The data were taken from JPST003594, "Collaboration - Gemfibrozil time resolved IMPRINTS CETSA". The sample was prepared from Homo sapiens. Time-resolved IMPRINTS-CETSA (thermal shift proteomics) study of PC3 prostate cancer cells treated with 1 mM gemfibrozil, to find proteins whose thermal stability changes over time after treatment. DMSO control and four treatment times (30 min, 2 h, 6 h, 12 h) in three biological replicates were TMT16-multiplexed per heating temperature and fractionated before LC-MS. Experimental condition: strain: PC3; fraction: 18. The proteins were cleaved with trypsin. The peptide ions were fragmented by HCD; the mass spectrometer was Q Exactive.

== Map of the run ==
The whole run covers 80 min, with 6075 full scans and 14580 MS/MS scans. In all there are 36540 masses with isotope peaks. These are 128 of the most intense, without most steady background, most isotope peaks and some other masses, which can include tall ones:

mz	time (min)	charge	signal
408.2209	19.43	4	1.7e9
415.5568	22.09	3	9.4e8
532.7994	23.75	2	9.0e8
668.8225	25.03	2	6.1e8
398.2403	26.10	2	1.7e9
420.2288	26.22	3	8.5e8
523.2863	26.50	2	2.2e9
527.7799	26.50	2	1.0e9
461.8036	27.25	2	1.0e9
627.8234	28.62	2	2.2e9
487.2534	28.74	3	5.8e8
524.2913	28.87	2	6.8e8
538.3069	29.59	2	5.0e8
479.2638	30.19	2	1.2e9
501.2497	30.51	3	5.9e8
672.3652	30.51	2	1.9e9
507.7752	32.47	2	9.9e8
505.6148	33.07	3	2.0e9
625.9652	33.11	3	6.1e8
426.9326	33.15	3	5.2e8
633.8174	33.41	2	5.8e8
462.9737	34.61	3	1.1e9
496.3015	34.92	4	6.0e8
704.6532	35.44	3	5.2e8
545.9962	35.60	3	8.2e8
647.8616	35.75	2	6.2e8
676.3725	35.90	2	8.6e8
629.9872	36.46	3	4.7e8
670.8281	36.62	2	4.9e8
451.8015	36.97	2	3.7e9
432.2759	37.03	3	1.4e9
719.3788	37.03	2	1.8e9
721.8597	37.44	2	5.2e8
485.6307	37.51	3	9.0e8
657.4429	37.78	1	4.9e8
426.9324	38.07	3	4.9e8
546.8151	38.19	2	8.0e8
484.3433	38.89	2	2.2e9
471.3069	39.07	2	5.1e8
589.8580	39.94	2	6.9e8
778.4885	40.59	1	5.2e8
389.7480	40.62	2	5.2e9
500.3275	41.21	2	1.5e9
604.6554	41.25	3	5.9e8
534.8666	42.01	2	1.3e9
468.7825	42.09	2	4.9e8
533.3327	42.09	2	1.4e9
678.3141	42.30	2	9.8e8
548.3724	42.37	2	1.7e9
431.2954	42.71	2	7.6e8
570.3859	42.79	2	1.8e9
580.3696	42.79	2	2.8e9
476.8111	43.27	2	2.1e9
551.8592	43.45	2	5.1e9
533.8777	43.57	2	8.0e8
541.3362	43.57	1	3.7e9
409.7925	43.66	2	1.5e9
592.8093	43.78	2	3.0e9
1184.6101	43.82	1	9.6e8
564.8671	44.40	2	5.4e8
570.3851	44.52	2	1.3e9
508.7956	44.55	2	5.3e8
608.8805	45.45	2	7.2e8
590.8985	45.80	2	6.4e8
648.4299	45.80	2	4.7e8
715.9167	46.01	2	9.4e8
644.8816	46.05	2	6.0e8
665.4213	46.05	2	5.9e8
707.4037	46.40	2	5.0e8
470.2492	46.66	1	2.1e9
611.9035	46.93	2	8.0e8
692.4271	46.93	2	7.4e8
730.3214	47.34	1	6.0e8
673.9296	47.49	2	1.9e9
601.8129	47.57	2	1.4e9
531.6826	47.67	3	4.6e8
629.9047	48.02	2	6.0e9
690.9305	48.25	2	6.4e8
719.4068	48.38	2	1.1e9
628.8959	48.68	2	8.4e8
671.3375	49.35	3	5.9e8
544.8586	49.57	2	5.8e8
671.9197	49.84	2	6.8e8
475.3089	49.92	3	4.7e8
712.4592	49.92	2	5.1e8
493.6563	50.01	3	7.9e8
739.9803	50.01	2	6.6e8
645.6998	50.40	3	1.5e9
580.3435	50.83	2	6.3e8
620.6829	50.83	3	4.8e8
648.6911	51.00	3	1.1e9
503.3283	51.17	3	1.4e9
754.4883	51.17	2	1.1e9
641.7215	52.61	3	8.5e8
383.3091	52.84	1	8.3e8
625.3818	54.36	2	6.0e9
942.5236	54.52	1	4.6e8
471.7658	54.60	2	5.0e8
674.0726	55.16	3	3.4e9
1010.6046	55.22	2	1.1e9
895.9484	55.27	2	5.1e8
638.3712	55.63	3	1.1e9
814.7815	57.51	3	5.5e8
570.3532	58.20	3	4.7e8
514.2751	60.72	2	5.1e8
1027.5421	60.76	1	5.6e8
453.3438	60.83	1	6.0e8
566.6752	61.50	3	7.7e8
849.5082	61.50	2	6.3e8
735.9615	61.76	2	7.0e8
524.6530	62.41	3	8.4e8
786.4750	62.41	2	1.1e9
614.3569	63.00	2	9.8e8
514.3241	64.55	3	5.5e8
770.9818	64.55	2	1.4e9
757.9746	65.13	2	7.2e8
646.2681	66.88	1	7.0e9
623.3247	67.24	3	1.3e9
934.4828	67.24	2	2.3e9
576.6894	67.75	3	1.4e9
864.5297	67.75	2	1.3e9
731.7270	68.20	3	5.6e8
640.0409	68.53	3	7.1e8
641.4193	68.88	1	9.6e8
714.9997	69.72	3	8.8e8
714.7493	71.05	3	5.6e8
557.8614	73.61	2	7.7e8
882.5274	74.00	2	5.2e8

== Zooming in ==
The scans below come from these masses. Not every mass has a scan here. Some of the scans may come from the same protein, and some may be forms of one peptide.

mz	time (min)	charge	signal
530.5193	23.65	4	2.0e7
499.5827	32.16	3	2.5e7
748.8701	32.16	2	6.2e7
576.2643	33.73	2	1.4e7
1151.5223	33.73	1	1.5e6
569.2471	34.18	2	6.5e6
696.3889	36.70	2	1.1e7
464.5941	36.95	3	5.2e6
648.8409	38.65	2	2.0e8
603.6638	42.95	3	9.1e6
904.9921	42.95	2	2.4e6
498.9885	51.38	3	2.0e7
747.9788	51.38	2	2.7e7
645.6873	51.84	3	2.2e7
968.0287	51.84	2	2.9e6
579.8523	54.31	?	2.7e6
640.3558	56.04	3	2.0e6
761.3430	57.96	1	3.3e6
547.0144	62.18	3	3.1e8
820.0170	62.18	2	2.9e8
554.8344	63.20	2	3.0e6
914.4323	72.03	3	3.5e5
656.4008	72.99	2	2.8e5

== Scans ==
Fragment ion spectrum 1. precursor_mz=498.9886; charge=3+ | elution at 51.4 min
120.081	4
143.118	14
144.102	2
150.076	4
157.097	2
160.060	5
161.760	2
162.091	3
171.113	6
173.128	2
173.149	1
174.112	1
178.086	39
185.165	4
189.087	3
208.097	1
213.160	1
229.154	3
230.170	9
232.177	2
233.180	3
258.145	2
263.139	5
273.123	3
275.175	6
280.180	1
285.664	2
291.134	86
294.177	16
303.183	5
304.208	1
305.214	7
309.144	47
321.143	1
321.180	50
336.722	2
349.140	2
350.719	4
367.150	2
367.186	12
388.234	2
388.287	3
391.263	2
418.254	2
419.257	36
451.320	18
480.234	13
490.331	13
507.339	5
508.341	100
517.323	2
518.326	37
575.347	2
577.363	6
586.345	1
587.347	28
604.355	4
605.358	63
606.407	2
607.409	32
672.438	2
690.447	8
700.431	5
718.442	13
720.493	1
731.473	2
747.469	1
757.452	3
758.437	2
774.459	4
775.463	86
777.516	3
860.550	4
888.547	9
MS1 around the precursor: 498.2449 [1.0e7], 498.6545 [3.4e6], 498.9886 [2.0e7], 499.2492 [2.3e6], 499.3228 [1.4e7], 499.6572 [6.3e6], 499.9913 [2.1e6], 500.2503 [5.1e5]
Fragment ions: internal IG-CO (143.12), internal VG (157.10), internal IG (171.11), internal IV-CO (185.17), internal IV (213.16), internal SIG (258.15), y3++ (304.21), tag ion (305.21), a1 (391.26), b1 (419.26), y1 (451.32), a2 (490.33), y2 (508.34), b2 (518.33), a3 (577.36), b3-H2O (587.35), b3 (605.36), y3 (607.41), a4 (690.45), b4-H2O (700.43), b4 (718.44), y4 (720.49), a5 (747.47), b5-H2O (757.45), b5-NH3 (758.44), b5 (775.46), y5 (777.52), a6 (860.55), b6 (888.55)
Peptide call: [+304.2071]-NVSIGIVGK[+304.2071] [99%]
From: Proteasome subunit alpha type-1 (PSMA1, P25786)

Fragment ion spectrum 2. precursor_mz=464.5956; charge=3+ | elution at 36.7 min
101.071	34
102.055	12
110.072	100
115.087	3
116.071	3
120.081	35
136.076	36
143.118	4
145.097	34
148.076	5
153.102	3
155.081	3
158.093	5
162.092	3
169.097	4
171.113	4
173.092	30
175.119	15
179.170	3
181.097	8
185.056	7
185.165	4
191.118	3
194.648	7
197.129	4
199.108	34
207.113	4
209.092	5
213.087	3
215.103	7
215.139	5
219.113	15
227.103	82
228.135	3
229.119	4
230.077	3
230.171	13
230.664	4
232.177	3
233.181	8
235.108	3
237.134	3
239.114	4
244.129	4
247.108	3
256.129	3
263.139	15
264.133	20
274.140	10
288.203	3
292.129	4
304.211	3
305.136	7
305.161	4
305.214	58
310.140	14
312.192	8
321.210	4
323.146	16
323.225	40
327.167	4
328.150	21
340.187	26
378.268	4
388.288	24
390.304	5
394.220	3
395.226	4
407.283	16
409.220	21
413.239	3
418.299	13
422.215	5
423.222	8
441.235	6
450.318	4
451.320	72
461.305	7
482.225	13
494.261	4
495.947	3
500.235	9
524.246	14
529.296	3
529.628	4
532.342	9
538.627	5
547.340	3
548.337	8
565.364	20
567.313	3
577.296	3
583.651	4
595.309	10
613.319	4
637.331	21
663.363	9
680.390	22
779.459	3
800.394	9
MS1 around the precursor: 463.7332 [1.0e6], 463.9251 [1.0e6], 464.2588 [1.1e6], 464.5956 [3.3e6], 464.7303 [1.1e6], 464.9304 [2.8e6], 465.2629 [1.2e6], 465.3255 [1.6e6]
Fragment ions: immonium E (102.06), a2 (145.10), b2-H2O (155.08), b2 (173.09), b3-H2O (256.13), b3 (274.14), tag ion (305.21), internal TPE-H2O (310.14), internal TPE (328.15), internal PEI (340.19), internal TPEI (441.24), y1 (451.32), b5-H2O (482.23), b5 (500.24), y2-NH3 (548.34), y2 (565.36), b6-H2O (595.31), b6 (613.32), y3-NH3 (663.36), y3 (680.39), y4 (779.46)
Peptide call: TATPEIVDNK[+304.2071] [99%]
From: Filamin-B (FLNB, O75369)

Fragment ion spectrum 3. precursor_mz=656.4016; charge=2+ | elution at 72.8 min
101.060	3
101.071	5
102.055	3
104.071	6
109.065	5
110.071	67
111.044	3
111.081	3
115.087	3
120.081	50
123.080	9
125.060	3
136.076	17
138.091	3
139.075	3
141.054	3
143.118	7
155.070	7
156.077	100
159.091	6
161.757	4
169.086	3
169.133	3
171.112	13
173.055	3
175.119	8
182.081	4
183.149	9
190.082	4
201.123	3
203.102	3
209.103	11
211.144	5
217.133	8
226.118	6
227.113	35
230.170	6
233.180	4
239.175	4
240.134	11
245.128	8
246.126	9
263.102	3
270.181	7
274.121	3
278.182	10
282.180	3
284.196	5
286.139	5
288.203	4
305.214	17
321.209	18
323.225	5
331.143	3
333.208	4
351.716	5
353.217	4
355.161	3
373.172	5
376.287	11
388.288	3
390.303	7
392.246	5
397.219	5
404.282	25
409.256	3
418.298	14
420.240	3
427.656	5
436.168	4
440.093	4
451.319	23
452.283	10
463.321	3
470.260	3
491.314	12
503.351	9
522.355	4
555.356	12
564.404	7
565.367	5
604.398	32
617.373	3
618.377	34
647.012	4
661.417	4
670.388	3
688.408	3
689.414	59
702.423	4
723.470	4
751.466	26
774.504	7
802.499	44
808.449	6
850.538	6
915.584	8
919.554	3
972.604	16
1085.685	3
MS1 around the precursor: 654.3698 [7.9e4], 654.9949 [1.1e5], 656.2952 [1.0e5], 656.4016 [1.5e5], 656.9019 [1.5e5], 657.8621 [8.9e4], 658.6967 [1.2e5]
Fragment ions: immonium H (110.07), internal LG-CO (143.12), y1 (156.08), internal LG (171.11), y2-H2O (209.10), y2 (227.11), internal ILG (284.20), internal VDA (286.14), tag ion (305.21), a1 (376.29), y4 (397.22), b1 (404.28), b2 (503.35), b3 (618.38), a4 (661.42), b4 (689.41), a5 (774.50), b5 (802.50), b6 (915.58), b7 (972.60), b8 (1085.69)
Peptide call: [+304.2071]-VVDAILGLAH [99%]
From: Probable cysteine--tRNA ligase, mitochondrial (CARS2, Q9HA77)

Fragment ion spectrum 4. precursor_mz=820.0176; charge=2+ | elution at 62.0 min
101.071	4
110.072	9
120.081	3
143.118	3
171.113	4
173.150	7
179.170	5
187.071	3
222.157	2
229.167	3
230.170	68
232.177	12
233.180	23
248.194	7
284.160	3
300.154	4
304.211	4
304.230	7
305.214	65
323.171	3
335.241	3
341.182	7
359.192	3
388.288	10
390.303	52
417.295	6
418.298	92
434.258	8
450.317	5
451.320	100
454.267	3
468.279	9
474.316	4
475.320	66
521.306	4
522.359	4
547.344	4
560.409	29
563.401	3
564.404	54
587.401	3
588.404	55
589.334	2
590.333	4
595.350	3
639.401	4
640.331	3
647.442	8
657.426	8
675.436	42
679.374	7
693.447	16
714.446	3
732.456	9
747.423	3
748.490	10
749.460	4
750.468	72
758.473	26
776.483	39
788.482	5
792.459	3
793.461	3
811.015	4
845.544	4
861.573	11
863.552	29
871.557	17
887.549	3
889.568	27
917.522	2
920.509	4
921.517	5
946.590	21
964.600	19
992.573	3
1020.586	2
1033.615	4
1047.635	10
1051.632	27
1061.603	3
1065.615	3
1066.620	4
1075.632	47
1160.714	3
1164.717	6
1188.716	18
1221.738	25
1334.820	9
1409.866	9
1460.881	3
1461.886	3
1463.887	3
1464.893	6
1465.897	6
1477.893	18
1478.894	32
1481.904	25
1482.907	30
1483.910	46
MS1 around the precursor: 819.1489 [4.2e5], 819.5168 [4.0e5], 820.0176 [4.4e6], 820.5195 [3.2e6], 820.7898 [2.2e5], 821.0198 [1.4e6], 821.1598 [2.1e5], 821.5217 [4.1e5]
Fragment ions: internal GL-CO (143.12), internal GL (171.11), internal GE (187.07), internal LGE (300.15), tag ion (305.21), internal GLST (359.19), a1 (390.30), b1 (418.30), y1 (451.32), b2 (475.32), a3 (560.41), y2 (564.40), b3 (588.40), a4 (647.44), b4-H2O (657.43), b4 (675.44), y3 (693.45), y4-H2O (732.46), a5 (748.49), y4 (750.47), b5-H2O (758.47), b5 (776.48), precursor-H2O++ (811.02), y5-H2O (845.54), a6 (861.57), y5 (863.55), b6-H2O (871.56), b6 (889.57), b7 (946.59), y6 (964.60), y7-H2O (1033.62), a8 (1047.64), y7 (1051.63), b8 (1075.63), a9 (1160.71), y8 (1164.72), b9 (1188.72), y9 (1221.74)
Peptide call: [+304.2071]-LGLSTLGELK[+304.2071] [99%]
From: Tumor protein D54 (TPD52L2, O43399)

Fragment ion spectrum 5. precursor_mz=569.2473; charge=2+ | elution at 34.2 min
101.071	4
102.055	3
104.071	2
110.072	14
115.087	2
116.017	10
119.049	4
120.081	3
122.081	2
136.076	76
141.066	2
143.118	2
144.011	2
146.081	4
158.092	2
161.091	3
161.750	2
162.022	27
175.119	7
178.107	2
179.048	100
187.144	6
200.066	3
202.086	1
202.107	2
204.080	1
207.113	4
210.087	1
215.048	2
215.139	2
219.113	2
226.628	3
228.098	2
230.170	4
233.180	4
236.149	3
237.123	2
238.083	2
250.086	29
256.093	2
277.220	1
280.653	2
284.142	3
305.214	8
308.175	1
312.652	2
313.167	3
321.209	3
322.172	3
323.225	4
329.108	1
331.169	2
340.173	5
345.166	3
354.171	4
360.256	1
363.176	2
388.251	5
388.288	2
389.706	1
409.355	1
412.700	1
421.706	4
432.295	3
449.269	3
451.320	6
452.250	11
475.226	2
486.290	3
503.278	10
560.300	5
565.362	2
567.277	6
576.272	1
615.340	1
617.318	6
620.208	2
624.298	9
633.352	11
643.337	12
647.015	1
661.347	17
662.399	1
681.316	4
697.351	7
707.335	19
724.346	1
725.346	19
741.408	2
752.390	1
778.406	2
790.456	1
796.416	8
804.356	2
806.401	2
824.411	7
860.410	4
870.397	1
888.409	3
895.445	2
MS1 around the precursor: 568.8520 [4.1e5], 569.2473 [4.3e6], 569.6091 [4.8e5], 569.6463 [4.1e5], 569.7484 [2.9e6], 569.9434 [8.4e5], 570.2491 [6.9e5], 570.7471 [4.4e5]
Fragment ions: immonium Y (136.08), y1 (179.05), y2 (250.09), tag ion (305.21), b1 (452.25), b2-CH4SO (503.28), b3-CH4SO (560.30), b2 (567.28), b3 (624.30), b4-CH4SO (661.35), a4 (697.35), b4-H2O (707.34), b4 (725.35), b5-CH4SO (824.41), a5 (860.41), b5-H2O (870.40), b5 (888.41), b6-CH4SO (895.45)
Peptide call: [+304.2071]-M[+15.9949]DGTYAC[+57.0215] [99%]
From: Filamin-B (FLNB, O75369)

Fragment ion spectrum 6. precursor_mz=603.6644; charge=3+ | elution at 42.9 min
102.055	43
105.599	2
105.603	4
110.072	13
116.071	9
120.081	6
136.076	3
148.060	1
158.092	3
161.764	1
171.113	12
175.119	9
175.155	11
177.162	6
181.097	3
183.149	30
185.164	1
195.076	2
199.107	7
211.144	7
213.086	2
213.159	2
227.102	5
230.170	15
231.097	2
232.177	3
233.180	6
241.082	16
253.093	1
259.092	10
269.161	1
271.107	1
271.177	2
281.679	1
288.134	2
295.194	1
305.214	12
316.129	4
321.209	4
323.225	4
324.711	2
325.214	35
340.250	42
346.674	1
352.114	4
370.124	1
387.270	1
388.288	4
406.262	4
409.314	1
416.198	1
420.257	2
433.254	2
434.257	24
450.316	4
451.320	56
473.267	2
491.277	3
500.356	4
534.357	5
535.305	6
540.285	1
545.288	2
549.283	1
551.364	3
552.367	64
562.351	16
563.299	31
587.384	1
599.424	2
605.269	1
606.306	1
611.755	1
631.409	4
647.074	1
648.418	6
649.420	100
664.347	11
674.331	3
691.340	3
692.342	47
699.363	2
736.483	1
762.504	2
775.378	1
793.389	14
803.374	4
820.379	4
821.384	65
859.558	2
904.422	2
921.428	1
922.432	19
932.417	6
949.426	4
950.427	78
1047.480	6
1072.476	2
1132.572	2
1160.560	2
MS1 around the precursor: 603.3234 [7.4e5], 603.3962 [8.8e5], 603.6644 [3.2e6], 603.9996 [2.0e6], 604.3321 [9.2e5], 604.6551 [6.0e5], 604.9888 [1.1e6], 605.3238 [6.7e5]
Fragment ions: immonium E (102.06), internal PT-CO (171.11), internal PT-H2O (181.10), internal PL-CO (183.15), internal PT (199.11), internal PL (211.14), internal EP (227.10), internal EE-CO (231.10), internal EE-H2O (241.08), internal EE (259.09), tag ion (305.21), y3++ (325.21), a1 (406.26), b1 (434.26), y1 (451.32), y2-H2O (534.36), a2 (535.31), b2-H2O (545.29), y2 (552.37), b2 (563.30), y3-H2O (631.41), y3 (649.42), a3 (664.35), b3-H2O (674.33), b3 (692.34), y4 (762.50), a4 (793.39), b4-H2O (803.37), b4 (821.38), y5 (859.56), a5 (922.43), b5-H2O (932.42), b5 (950.43), b6 (1047.48), a7 (1132.57), b7 (1160.56)
Peptide call: [+304.2071]-EEEEEPLPTK[+304.2071] [99%]
From: Anthrax toxin receptor 2 (ANTXR2, P58335)

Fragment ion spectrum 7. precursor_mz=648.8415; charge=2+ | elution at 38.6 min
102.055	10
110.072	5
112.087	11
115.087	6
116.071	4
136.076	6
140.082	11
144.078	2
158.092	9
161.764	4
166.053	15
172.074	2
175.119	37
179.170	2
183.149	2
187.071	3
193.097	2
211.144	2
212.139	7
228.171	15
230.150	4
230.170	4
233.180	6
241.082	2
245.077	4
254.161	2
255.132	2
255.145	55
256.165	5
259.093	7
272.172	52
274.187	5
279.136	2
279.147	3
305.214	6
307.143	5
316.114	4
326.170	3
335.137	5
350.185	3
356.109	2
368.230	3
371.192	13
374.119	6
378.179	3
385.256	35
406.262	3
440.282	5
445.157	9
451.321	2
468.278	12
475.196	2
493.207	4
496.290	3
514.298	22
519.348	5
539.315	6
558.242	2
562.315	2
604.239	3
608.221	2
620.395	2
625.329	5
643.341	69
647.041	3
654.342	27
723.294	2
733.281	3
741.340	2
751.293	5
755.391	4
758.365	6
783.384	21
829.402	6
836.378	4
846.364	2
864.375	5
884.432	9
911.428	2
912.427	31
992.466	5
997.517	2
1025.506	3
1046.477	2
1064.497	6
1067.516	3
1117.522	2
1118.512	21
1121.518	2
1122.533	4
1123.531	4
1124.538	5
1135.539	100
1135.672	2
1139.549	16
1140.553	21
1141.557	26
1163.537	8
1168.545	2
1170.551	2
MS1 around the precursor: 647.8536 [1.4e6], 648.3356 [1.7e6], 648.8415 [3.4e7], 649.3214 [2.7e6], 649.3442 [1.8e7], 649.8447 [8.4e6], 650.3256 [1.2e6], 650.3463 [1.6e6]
Fragment ions: immonium E (102.06), immonium R-NH3 (112.09), immonium Y (136.08), y1-NH3 (158.09), y1 (175.12), internal IP-CO (183.15), internal AD (187.07), internal IP (211.14), internal EE-H2O (241.08), internal DE (245.08), y2-H2O (254.16), y2-NH3 (255.15), internal EE (259.09), y2 (272.17), tag ion (305.21), internal ADE (316.11), internal DEE-H2O (356.11), y3-NH3 (368.23), internal DEE (374.12), y3 (385.26), a1 (440.28), internal ADEE (445.16), b1 (468.28), y4-H2O (496.29), y4 (514.30), b2 (539.32), y5-H2O (625.33), y5 (643.34), b3 (654.34), y6-NH3 (741.34), a4 (755.39), y6 (758.37), b4 (783.38), y7 (829.40), a5 (884.43), b5 (912.43), a6 (997.52), b6 (1025.51)
Peptide call: [+304.2071]-YADEEIPR [99%]
From: Filamin-B (FLNB, O75369)

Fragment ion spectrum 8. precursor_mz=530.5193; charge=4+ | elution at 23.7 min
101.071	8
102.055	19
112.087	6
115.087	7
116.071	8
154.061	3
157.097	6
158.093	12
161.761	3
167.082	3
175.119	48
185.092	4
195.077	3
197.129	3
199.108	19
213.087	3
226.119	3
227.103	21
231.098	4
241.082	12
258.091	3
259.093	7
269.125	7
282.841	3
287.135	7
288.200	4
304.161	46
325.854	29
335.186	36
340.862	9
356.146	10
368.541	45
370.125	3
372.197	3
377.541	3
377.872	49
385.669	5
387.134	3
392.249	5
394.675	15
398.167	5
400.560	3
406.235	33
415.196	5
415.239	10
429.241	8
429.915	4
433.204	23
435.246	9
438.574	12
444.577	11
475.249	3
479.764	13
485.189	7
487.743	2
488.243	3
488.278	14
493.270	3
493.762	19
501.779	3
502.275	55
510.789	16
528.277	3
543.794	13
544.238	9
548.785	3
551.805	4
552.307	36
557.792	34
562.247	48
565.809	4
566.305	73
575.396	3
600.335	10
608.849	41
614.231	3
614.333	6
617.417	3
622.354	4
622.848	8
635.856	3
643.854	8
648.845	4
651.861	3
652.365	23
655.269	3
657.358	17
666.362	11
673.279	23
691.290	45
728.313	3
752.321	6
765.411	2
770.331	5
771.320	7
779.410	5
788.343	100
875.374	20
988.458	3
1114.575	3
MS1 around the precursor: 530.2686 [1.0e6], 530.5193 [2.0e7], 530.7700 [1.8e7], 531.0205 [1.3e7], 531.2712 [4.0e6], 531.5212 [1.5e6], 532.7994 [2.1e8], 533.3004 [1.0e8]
Fragment ions: immonium Q (101.07), immonium E (102.06), immonium R-NH3 (112.09), internal SP-CO (157.10), y1-NH3 (158.09), internal SP-H2O (167.08), y1 (175.12), internal SP (185.09), internal PE-CO (199.11), internal PE (227.10), internal EE-CO (231.10), internal EE-H2O (241.08), internal PC[+57.0215] (258.09), internal EE (259.09), y2-NH3 (287.14), y2 (304.16), b5+++ (335.19), internal PEE (356.15), b6+++ (377.87), y6-H2O++ (385.67), internal PC[+57.0215]E (387.13), y6++ (394.68), y3-H2O (415.20), b4-NH3++ (429.24), y3 (433.20), b8+++ (444.58), internal PEEE (485.19), b5-H2O++ (493.27), b5-NH3++ (493.76), b5++ (502.28), y4-H2O (544.24), b6-NH3++ (557.79), y4 (562.25), b6++ (566.31), internal PEEEE (614.23), b7-NH3++ (614.33), b2 (617.42), b7++ (622.85), b8-H2O++ (657.36), b8++ (666.36), y5-H2O (673.28), y5 (691.29), y6-H2O (770.33), y6-NH3 (771.32), b10++ (779.41), y6 (788.34), y7 (875.37), y8 (988.46), b6-NH3 (1114.58)
Peptide call: [+304.2071]-RRPC[+57.0215]EQISPEEEER [99%]
From: Fos-related antigen 1 (FOSL1, P15407)

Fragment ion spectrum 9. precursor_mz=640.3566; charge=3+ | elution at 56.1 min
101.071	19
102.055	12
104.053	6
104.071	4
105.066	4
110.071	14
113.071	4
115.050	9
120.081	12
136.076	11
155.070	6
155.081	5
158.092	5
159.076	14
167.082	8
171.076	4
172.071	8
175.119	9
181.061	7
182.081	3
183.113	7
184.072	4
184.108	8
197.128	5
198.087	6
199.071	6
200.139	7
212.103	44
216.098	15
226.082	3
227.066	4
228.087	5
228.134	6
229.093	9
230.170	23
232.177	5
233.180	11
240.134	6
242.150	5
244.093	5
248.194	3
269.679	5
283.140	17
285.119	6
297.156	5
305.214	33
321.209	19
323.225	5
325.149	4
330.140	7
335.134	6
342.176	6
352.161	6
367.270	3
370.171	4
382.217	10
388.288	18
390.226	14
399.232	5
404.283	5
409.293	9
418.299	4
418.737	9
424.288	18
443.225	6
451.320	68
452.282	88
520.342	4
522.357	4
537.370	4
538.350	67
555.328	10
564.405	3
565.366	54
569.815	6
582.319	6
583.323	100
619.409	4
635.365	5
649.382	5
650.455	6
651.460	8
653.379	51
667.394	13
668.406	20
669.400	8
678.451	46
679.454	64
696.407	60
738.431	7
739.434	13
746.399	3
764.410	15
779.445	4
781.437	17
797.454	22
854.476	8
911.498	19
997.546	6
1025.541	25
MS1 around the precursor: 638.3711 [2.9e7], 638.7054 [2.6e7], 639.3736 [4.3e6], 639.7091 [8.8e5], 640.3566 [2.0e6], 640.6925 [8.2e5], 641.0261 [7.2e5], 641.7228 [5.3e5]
Fragment ions: immonium Q (101.07), immonium M (104.05), internal GG (115.05), immonium F (120.08), internal TG (159.08), internal GN (172.07), internal TGG-H2O (198.09), internal NL-CO (200.14), internal TGG (216.10), internal NL (228.13), internal GGN (229.09), internal LQ (242.15), internal QD (244.09), y2++ (269.68), tag ion (305.21), internal TGGN (330.14), internal GGNL (342.18), y4-H2O++ (382.22), a1 (424.29), y1 (451.32), b1 (452.28), y2-H2O (520.34), y2 (538.35), a2 (555.33), b2 (583.32), y3-H2O (635.37), y3 (653.38), a3 (668.41), b3 (696.41), y4-NH3 (764.41), b4-H2O (779.45), y4 (781.44), b4 (797.45), b5 (854.48), b6 (911.50), a7 (997.55), b7 (1025.54)
Peptide call: [+304.2071]-FMITGGNLQDSK[+304.2071] [99%]
From: Deoxyribonuclease TATDN1 (TATDN1, Q6P1N9)

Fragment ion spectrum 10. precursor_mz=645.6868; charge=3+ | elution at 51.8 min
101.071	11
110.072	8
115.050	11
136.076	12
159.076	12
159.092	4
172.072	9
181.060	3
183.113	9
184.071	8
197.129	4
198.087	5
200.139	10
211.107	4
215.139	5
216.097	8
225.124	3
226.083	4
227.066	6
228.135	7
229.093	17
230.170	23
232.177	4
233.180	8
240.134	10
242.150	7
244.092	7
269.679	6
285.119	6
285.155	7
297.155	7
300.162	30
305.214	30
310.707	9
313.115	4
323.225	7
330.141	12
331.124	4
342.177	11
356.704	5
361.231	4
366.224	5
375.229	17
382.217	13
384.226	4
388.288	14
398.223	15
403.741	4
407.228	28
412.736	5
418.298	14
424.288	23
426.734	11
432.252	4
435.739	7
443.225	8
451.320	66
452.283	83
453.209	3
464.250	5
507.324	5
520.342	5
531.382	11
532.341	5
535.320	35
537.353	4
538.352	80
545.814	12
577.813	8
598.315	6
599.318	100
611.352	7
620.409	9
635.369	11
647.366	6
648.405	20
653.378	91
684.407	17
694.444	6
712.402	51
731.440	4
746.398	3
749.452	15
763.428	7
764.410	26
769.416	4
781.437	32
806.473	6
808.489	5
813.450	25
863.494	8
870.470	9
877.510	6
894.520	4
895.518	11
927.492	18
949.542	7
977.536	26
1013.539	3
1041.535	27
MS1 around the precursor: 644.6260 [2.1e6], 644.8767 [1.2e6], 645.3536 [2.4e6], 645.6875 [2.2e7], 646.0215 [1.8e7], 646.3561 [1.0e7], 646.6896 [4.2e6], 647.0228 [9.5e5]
Compared with scan 9, this peptide measures about 15.99 Da heavier. Shared peaks include that scan's b1, y1, y2, y2++, y3 and y4. Shifted by that mass: that scan's b2 to 599.32, b3 to 712.40, b4 to 813.45, b5 to 870.47, b6 to 927.49.
Fragment ions: immonium Q (101.07), internal GG (115.05), internal TG (159.08), internal GN (172.07), internal IT-H2O (197.13), internal TGG-H2O (198.09), internal NL-CO (200.14), internal IT (215.14), internal TGG (216.10), internal NL (228.14), internal GGN (229.09), internal LQ (242.15), internal QD (244.09), y2++ (269.68), internal GNL (285.16), tag ion (305.21), internal QDS-H2O (313.12), internal TGGN (330.14), internal QDS (331.12), internal GGNL (342.18), y4-H2O++ (382.22), a1 (424.29), y1 (451.32), b1 (452.28), y2-H2O (520.34), b2-CH4SO (535.32), y2 (538.35), b2 (599.32), y3-H2O (635.37), b3-CH4SO (648.41), y3 (653.38), a3 (684.41), b3 (712.40), b4-CH4SO (749.45), y4-H2O (763.43), y4-NH3 (764.41), y4 (781.44), b5-CH4SO (806.47), b4 (813.45), b6-CH4SO (863.49), b5 (870.47), y5 (894.52), b6 (927.49), b7-CH4SO (977.54), a7 (1013.54), b7 (1041.54)
Peptide call: [+304.2071]-FM[+15.9949]ITGGNLQDSK[+304.2071] [99%]
From: Deoxyribonuclease TATDN1 (TATDN1, Q6P1N9)

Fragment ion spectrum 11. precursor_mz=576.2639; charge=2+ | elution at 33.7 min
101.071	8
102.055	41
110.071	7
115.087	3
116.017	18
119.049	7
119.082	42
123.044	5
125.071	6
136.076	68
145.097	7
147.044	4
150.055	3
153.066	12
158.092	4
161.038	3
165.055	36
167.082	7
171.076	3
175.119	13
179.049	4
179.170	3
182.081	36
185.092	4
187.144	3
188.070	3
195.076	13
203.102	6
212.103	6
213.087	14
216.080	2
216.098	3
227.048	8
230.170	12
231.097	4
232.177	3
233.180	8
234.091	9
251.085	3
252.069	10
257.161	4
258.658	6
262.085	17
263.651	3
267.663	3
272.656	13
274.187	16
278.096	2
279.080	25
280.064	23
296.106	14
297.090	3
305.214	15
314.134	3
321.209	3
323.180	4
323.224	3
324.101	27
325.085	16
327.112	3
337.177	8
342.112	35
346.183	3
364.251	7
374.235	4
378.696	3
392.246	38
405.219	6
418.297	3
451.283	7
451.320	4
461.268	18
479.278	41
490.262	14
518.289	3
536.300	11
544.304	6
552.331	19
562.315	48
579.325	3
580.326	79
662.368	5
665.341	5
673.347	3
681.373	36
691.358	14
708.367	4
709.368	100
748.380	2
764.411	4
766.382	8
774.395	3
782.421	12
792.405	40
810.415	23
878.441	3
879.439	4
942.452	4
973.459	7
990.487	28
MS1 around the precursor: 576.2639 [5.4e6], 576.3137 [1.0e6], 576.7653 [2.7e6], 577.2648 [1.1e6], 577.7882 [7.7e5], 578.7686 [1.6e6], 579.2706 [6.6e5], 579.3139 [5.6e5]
Fragment ions: immonium E (102.06), immonium Y (136.08), y1 (182.08), internal TE-CO (203.10), internal TE-H2O (213.09), internal TE (231.10), internal TC[+57.0215]-CO (234.09), internal TC[+57.0215] (262.09), tag ion (305.21), y2-H2O (324.10), y2 (342.11), a1 (364.25), b1 (392.25), a2 (451.28), b2-H2O (461.27), b2 (479.28), a3 (552.33), b3-H2O (562.32), b3 (580.33), a4 (681.37), b4-H2O (691.36), b4 (709.37), a5 (782.42), b5-H2O (792.41), b5 (810.42)
Peptide call: [+304.2071]-SSTETC[+57.0215]Y [99%]
From: Filamin-B (FLNB, O75369)

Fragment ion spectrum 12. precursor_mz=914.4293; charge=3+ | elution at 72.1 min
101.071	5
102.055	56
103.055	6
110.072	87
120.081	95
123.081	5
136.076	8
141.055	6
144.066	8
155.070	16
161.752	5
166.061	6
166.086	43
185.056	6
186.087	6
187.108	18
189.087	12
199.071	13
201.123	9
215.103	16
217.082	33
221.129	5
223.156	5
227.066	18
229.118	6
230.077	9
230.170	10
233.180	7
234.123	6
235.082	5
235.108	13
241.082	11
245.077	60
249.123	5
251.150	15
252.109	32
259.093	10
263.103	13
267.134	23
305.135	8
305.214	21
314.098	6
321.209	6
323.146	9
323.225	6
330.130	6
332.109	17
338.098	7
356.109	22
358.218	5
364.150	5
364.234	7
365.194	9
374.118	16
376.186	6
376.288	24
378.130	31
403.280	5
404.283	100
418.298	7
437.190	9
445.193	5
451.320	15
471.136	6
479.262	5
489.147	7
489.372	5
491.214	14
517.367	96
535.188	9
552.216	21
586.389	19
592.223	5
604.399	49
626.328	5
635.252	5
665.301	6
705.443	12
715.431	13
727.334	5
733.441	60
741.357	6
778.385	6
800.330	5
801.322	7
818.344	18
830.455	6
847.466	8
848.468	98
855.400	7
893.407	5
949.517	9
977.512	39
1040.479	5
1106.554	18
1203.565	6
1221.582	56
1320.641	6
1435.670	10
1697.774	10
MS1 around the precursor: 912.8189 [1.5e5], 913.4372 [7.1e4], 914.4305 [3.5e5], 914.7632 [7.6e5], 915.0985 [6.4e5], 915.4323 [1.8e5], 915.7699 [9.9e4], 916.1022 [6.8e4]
Fragment ions: immonium E (102.06), immonium H (110.07), immonium F (120.08), y1 (166.09), internal NA (186.09), internal DV-CO (187.11), internal SE-CO (189.09), internal SE-H2O (199.07), internal LS (201.12), internal DV (215.10), internal SE (217.08), internal IH-CO (223.16), internal ED-H2O (227.07), internal DI (229.12), internal ND (230.08), internal DF-CO (235.11), internal EE-H2O (241.08), internal ED (245.08), y2-H2O (249.12), internal IH (251.15), internal HN (252.11), internal EE (259.09), internal DF (263.10), y2 (267.13), tag ion (305.21), internal SED-H2O (314.10), internal HNA (323.15), internal DVD (330.13), internal SED (332.11), internal EDE-H2O (356.11), y3-H2O (364.15), internal IIH (364.23), internal IHN (365.19), internal EDE (374.12), internal FDI (376.19), a1 (376.29), internal DFD (378.13), b1 (404.28), internal HNAN (437.19), internal LSED (445.19), internal DIIH (479.26), internal DEED (489.15), a2 (489.37), internal DFDI (491.21), b2 (517.37), b3-H2O (586.39), b3 (604.40), a4 (705.44), b4-H2O (715.43), b4 (733.44), y7-H2O (800.33), y7-NH3 (801.32), y7 (818.34), b5-H2O (830.46), b5 (848.47), a6 (949.52), b6 (977.51), b7 (1106.55), b8-H2O (1203.57), b8 (1221.58), b9 (1320.64), b10 (1435.67), b12 (1697.77)
Peptide call: [+304.2071]-VLSEDEEDVDFDIIHNANDTF [99%]
From: Filamin-B (FLNB, O75369)

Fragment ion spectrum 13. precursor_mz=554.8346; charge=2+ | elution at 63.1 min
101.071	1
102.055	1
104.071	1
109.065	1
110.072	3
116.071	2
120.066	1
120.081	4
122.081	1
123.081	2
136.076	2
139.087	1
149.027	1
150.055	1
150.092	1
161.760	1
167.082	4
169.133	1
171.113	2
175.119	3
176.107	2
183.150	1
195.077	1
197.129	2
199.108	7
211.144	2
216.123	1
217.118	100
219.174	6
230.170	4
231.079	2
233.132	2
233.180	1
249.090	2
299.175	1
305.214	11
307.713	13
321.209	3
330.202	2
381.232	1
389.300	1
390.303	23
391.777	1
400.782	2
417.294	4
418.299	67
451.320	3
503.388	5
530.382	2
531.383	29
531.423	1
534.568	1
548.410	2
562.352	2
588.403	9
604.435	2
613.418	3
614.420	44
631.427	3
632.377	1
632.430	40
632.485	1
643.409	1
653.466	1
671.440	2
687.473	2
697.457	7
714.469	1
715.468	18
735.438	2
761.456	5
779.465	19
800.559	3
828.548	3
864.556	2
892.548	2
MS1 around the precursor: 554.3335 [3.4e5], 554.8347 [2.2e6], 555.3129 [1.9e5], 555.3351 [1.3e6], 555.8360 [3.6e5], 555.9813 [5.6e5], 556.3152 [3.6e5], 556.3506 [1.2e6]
Fragment ions: y1-H2O (102.06), y1 (120.07), internal LP-CO (183.15), y2-H2O (199.11), internal LP (211.14), y2 (217.12), internal TM[+15.9949]-H2O (231.08), internal TM[+15.9949] (249.09), tag ion (305.21), y3 (330.20), a1 (390.30), b1 (418.30), a2 (503.39), b2 (531.38), a3 (604.44), b3-H2O (614.42), b3 (632.43), b4-CH4SO (715.47), b4-H2O (761.46), b4 (779.47), b5-CH4SO (828.55), a5 (864.56), b5 (892.55)
Peptide call: [+304.2071]-IITM[+15.9949]LPT [95%]
From: 3-hydroxyisobutyrate dehydrogenase, mitochondrial (HIBADH, P31937) (or a close relative)

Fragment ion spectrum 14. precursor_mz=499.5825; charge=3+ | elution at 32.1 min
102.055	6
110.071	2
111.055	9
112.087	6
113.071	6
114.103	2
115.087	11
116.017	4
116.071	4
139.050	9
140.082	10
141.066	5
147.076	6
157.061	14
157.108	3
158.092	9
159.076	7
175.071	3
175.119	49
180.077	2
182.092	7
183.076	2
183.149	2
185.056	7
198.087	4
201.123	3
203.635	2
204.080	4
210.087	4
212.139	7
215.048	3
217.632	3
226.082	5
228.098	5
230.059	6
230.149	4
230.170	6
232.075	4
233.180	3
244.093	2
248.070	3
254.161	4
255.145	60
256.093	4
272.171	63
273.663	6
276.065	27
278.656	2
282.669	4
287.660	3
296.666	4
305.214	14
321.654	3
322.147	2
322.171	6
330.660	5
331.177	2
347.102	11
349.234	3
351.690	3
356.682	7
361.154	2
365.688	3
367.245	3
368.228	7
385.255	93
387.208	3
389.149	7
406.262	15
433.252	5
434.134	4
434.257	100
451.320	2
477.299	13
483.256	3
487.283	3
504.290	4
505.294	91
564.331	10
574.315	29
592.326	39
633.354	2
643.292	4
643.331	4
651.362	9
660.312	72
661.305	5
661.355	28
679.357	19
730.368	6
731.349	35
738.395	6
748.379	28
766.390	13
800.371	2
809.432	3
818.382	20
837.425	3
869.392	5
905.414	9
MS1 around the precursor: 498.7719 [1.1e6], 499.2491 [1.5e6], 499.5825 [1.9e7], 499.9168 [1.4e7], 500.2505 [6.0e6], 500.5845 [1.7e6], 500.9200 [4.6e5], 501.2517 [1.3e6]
Fragment ions: immonium E (102.06), immonium R-NH3 (112.09), internal AS-H2O (141.07), internal SS-CO (147.08), internal SS-H2O (157.06), y1-H2O (157.11), y1-NH3 (158.09), internal AS (159.08), internal SS (175.07), y1 (175.12), internal AC[+57.0215]-CO (204.08), internal AC[+57.0215] (232.08), internal C[+57.0215]D-CO (248.07), y2-H2O (254.16), y2-NH3 (255.15), y2 (272.17), internal C[+57.0215]D (276.07), tag ion (305.21), y5-H2O++ (321.65), y5-NH3++ (322.15), y5++ (330.66), internal AC[+57.0215]D (347.10), y3-H2O (367.25), y3-NH3 (368.23), y3 (385.26), internal C[+57.0215]DL (389.15), a1 (406.26), internal SAC[+57.0215]D (434.13), b1 (434.26), a2 (477.30), y4-NH3 (483.26), b2-H2O (487.28), b2 (505.29), a3 (564.33), b3-H2O (574.32), b3 (592.33), y5-NH3 (643.29), a4 (651.36), y5 (660.31), b4 (679.36), y6 (731.35), a5 (738.40), b5-H2O (748.38), b5 (766.39), y7-H2O (800.37), a6 (809.43), y7 (818.38), b6 (837.43), y8 (905.41)
Peptide call: [+304.2071]-EASSSAC[+57.0215]DLPR [99%]
From: 2-aminoethanethiol dioxygenase (ADO, Q96SZ5)

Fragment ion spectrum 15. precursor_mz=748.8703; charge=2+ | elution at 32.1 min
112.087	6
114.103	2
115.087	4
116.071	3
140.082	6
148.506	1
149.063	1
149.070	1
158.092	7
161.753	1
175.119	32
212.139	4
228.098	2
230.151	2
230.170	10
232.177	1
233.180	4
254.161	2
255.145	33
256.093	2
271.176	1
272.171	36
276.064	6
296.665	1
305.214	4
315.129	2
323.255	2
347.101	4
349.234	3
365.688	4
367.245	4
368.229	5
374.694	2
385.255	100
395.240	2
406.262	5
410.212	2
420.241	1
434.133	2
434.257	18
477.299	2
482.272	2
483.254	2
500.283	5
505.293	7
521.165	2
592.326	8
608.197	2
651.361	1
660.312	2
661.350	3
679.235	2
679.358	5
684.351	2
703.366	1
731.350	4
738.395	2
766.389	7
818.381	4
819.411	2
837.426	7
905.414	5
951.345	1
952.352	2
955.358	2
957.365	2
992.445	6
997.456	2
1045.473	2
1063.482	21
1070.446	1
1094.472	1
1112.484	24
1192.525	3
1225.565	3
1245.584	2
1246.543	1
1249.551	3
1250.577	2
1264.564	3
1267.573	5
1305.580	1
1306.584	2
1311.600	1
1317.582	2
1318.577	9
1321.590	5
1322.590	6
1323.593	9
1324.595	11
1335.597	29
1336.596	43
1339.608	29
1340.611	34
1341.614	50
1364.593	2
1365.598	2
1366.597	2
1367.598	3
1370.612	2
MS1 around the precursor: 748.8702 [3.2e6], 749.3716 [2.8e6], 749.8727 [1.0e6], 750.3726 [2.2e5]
The same neutral mass as scan 14, at another charge and at about the same time. Shared peaks include that scan's b6, y1, y2, y3, y5, y6, y7 and y8.
Fragment ions: immonium R-NH3 (112.09), y1-NH3 (158.09), y1 (175.12), y2-H2O (254.16), y2-NH3 (255.15), y2 (272.17), internal C[+57.0215]D (276.06), tag ion (305.21), internal AC[+57.0215]D (347.10), y3-H2O (367.25), y3-NH3 (368.23), y3 (385.26), a1 (406.26), internal SAC[+57.0215]D (434.13), b1 (434.26), a2 (477.30), y4-H2O (482.27), y4-NH3 (483.25), y4 (500.28), b2 (505.29), b3 (592.33), a4 (651.36), y5 (660.31), b4-H2O (661.35), b4 (679.36), y6 (731.35), a5 (738.40), b5 (766.39), y7 (818.38), b6-H2O (819.41), b6 (837.43), y8 (905.41), y9 (992.45), b7 (997.46), y10-H2O (1045.47), y10 (1063.48), b8-H2O (1094.47), b8 (1112.48), b9 (1225.57)
Peptide call: [+304.2071]-EASSSAC[+57.0215]DLPR [99%]
From: 2-aminoethanethiol dioxygenase (ADO, Q96SZ5)

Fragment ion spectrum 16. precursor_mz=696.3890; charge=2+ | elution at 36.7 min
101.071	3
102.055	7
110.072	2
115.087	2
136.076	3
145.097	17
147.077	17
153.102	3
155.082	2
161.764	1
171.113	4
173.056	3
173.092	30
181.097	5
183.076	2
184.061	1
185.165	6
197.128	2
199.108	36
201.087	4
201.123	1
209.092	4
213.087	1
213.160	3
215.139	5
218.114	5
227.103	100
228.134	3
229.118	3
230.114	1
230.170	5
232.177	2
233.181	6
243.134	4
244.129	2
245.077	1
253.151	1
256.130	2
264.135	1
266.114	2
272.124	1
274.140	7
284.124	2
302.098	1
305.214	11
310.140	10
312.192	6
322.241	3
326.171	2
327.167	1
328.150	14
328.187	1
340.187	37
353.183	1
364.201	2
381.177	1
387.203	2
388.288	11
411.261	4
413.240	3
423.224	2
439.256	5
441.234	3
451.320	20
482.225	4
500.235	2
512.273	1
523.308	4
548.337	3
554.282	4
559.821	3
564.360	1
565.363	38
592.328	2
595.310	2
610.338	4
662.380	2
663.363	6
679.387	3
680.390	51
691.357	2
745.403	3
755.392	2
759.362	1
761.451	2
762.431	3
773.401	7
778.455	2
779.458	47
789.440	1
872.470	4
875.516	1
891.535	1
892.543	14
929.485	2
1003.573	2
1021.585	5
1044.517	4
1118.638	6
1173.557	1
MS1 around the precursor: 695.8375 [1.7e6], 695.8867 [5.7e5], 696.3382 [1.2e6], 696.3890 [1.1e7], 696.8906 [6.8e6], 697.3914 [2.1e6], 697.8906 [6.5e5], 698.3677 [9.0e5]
The same neutral mass as scan 2, at another charge and at about the same time. The peaks in common include scan 2's b2, b3, b5, y1, y2, y3 and y4.
Fragment ions: immonium E (102.06), a2 (145.10), b2-H2O (155.08), b2 (173.09), b3-H2O (256.13), b3 (274.14), tag ion (305.21), internal TPE-H2O (310.14), internal TPE (328.15), internal IVD (328.19), internal PEI (340.19), b4-H2O (353.18), internal PEIV (439.26), internal TPEI (441.23), y1 (451.32), b5-H2O (482.23), b5 (500.24), y2-NH3 (548.34), internal PEIVD (554.28), y7++ (559.82), y2 (565.36), b6-H2O (595.31), y3-H2O (662.38), y3-NH3 (663.36), y3 (680.39), y4-H2O (761.45), y4-NH3 (762.43), y4 (779.46), y5-NH3 (875.52), y5 (892.54), y6-H2O (1003.57), y6 (1021.59), y7 (1118.64)
Peptide call: TATPEIVDNK[+304.2071] [99%]
From: Filamin-B (FLNB, O75369)

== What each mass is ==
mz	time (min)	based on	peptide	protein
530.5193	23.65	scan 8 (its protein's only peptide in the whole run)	[+304.2071]-RRPC[+57.0215]EQISPEEEER	FOSL1 (rests on one peptide)
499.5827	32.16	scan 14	[+304.2071]-EASSSAC[+57.0215]DLPR	ADO
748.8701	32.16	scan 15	[+304.2071]-EASSSAC[+57.0215]DLPR	ADO
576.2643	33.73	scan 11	[+304.2071]-SSTETC[+57.0215]Y	FLNB
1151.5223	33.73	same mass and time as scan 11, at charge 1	[+304.2071]-SSTETC[+57.0215]Y	FLNB
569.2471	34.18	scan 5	[+304.2071]-M[+15.9949]DGTYAC[+57.0215]	FLNB
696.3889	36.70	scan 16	TATPEIVDNK[+304.2071]	FLNB
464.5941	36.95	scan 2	TATPEIVDNK[+304.2071]	FLNB
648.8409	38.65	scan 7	[+304.2071]-YADEEIPR	FLNB
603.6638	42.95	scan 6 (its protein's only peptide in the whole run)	[+304.2071]-EEEEEPLPTK[+304.2071]	ANTXR2 (rests on one peptide)
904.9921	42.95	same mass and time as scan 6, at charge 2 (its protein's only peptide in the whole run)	[+304.2071]-EEEEEPLPTK[+304.2071]	ANTXR2 (rests on one peptide)
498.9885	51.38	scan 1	[+304.2071]-NVSIGIVGK[+304.2071]	PSMA1
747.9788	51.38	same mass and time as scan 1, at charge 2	[+304.2071]-NVSIGIVGK[+304.2071]	PSMA1
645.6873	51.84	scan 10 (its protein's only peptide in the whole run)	[+304.2071]-FM[+15.9949]ITGGNLQDSK[+304.2071]	TATDN1 (rests on one peptide)
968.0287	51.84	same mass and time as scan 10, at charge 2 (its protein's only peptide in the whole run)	[+304.2071]-FM[+15.9949]ITGGNLQDSK[+304.2071]	TATDN1 (rests on one peptide)
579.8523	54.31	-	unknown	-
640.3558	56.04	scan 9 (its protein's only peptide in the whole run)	[+304.2071]-FMITGGNLQDSK[+304.2071]	TATDN1 (rests on one peptide)
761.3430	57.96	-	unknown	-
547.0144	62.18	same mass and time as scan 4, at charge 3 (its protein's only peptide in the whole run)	[+304.2071]-LGLSTLGELK[+304.2071]	TPD52L2 (rests on one peptide)
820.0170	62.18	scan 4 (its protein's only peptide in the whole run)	[+304.2071]-LGLSTLGELK[+304.2071]	TPD52L2 (rests on one peptide)
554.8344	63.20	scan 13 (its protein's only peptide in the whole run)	[+304.2071]-IITM[+15.9949]LPT	HIBADH (or a close relative) (rests on one peptide)
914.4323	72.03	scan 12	[+304.2071]-VLSEDEEDVDFDIIHNANDTF	FLNB
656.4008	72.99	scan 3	[+304.2071]-VVDAILGLAH	CARS2

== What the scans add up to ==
- Scans 2, 5, 7, 11, 12 and 16: 5 peptides of Filamin-B (FLNB, O75369). These scans cover residues 700-706, 787-807, 1497-1504, 1771-1780 and 2496-2502 of its 2602 residues.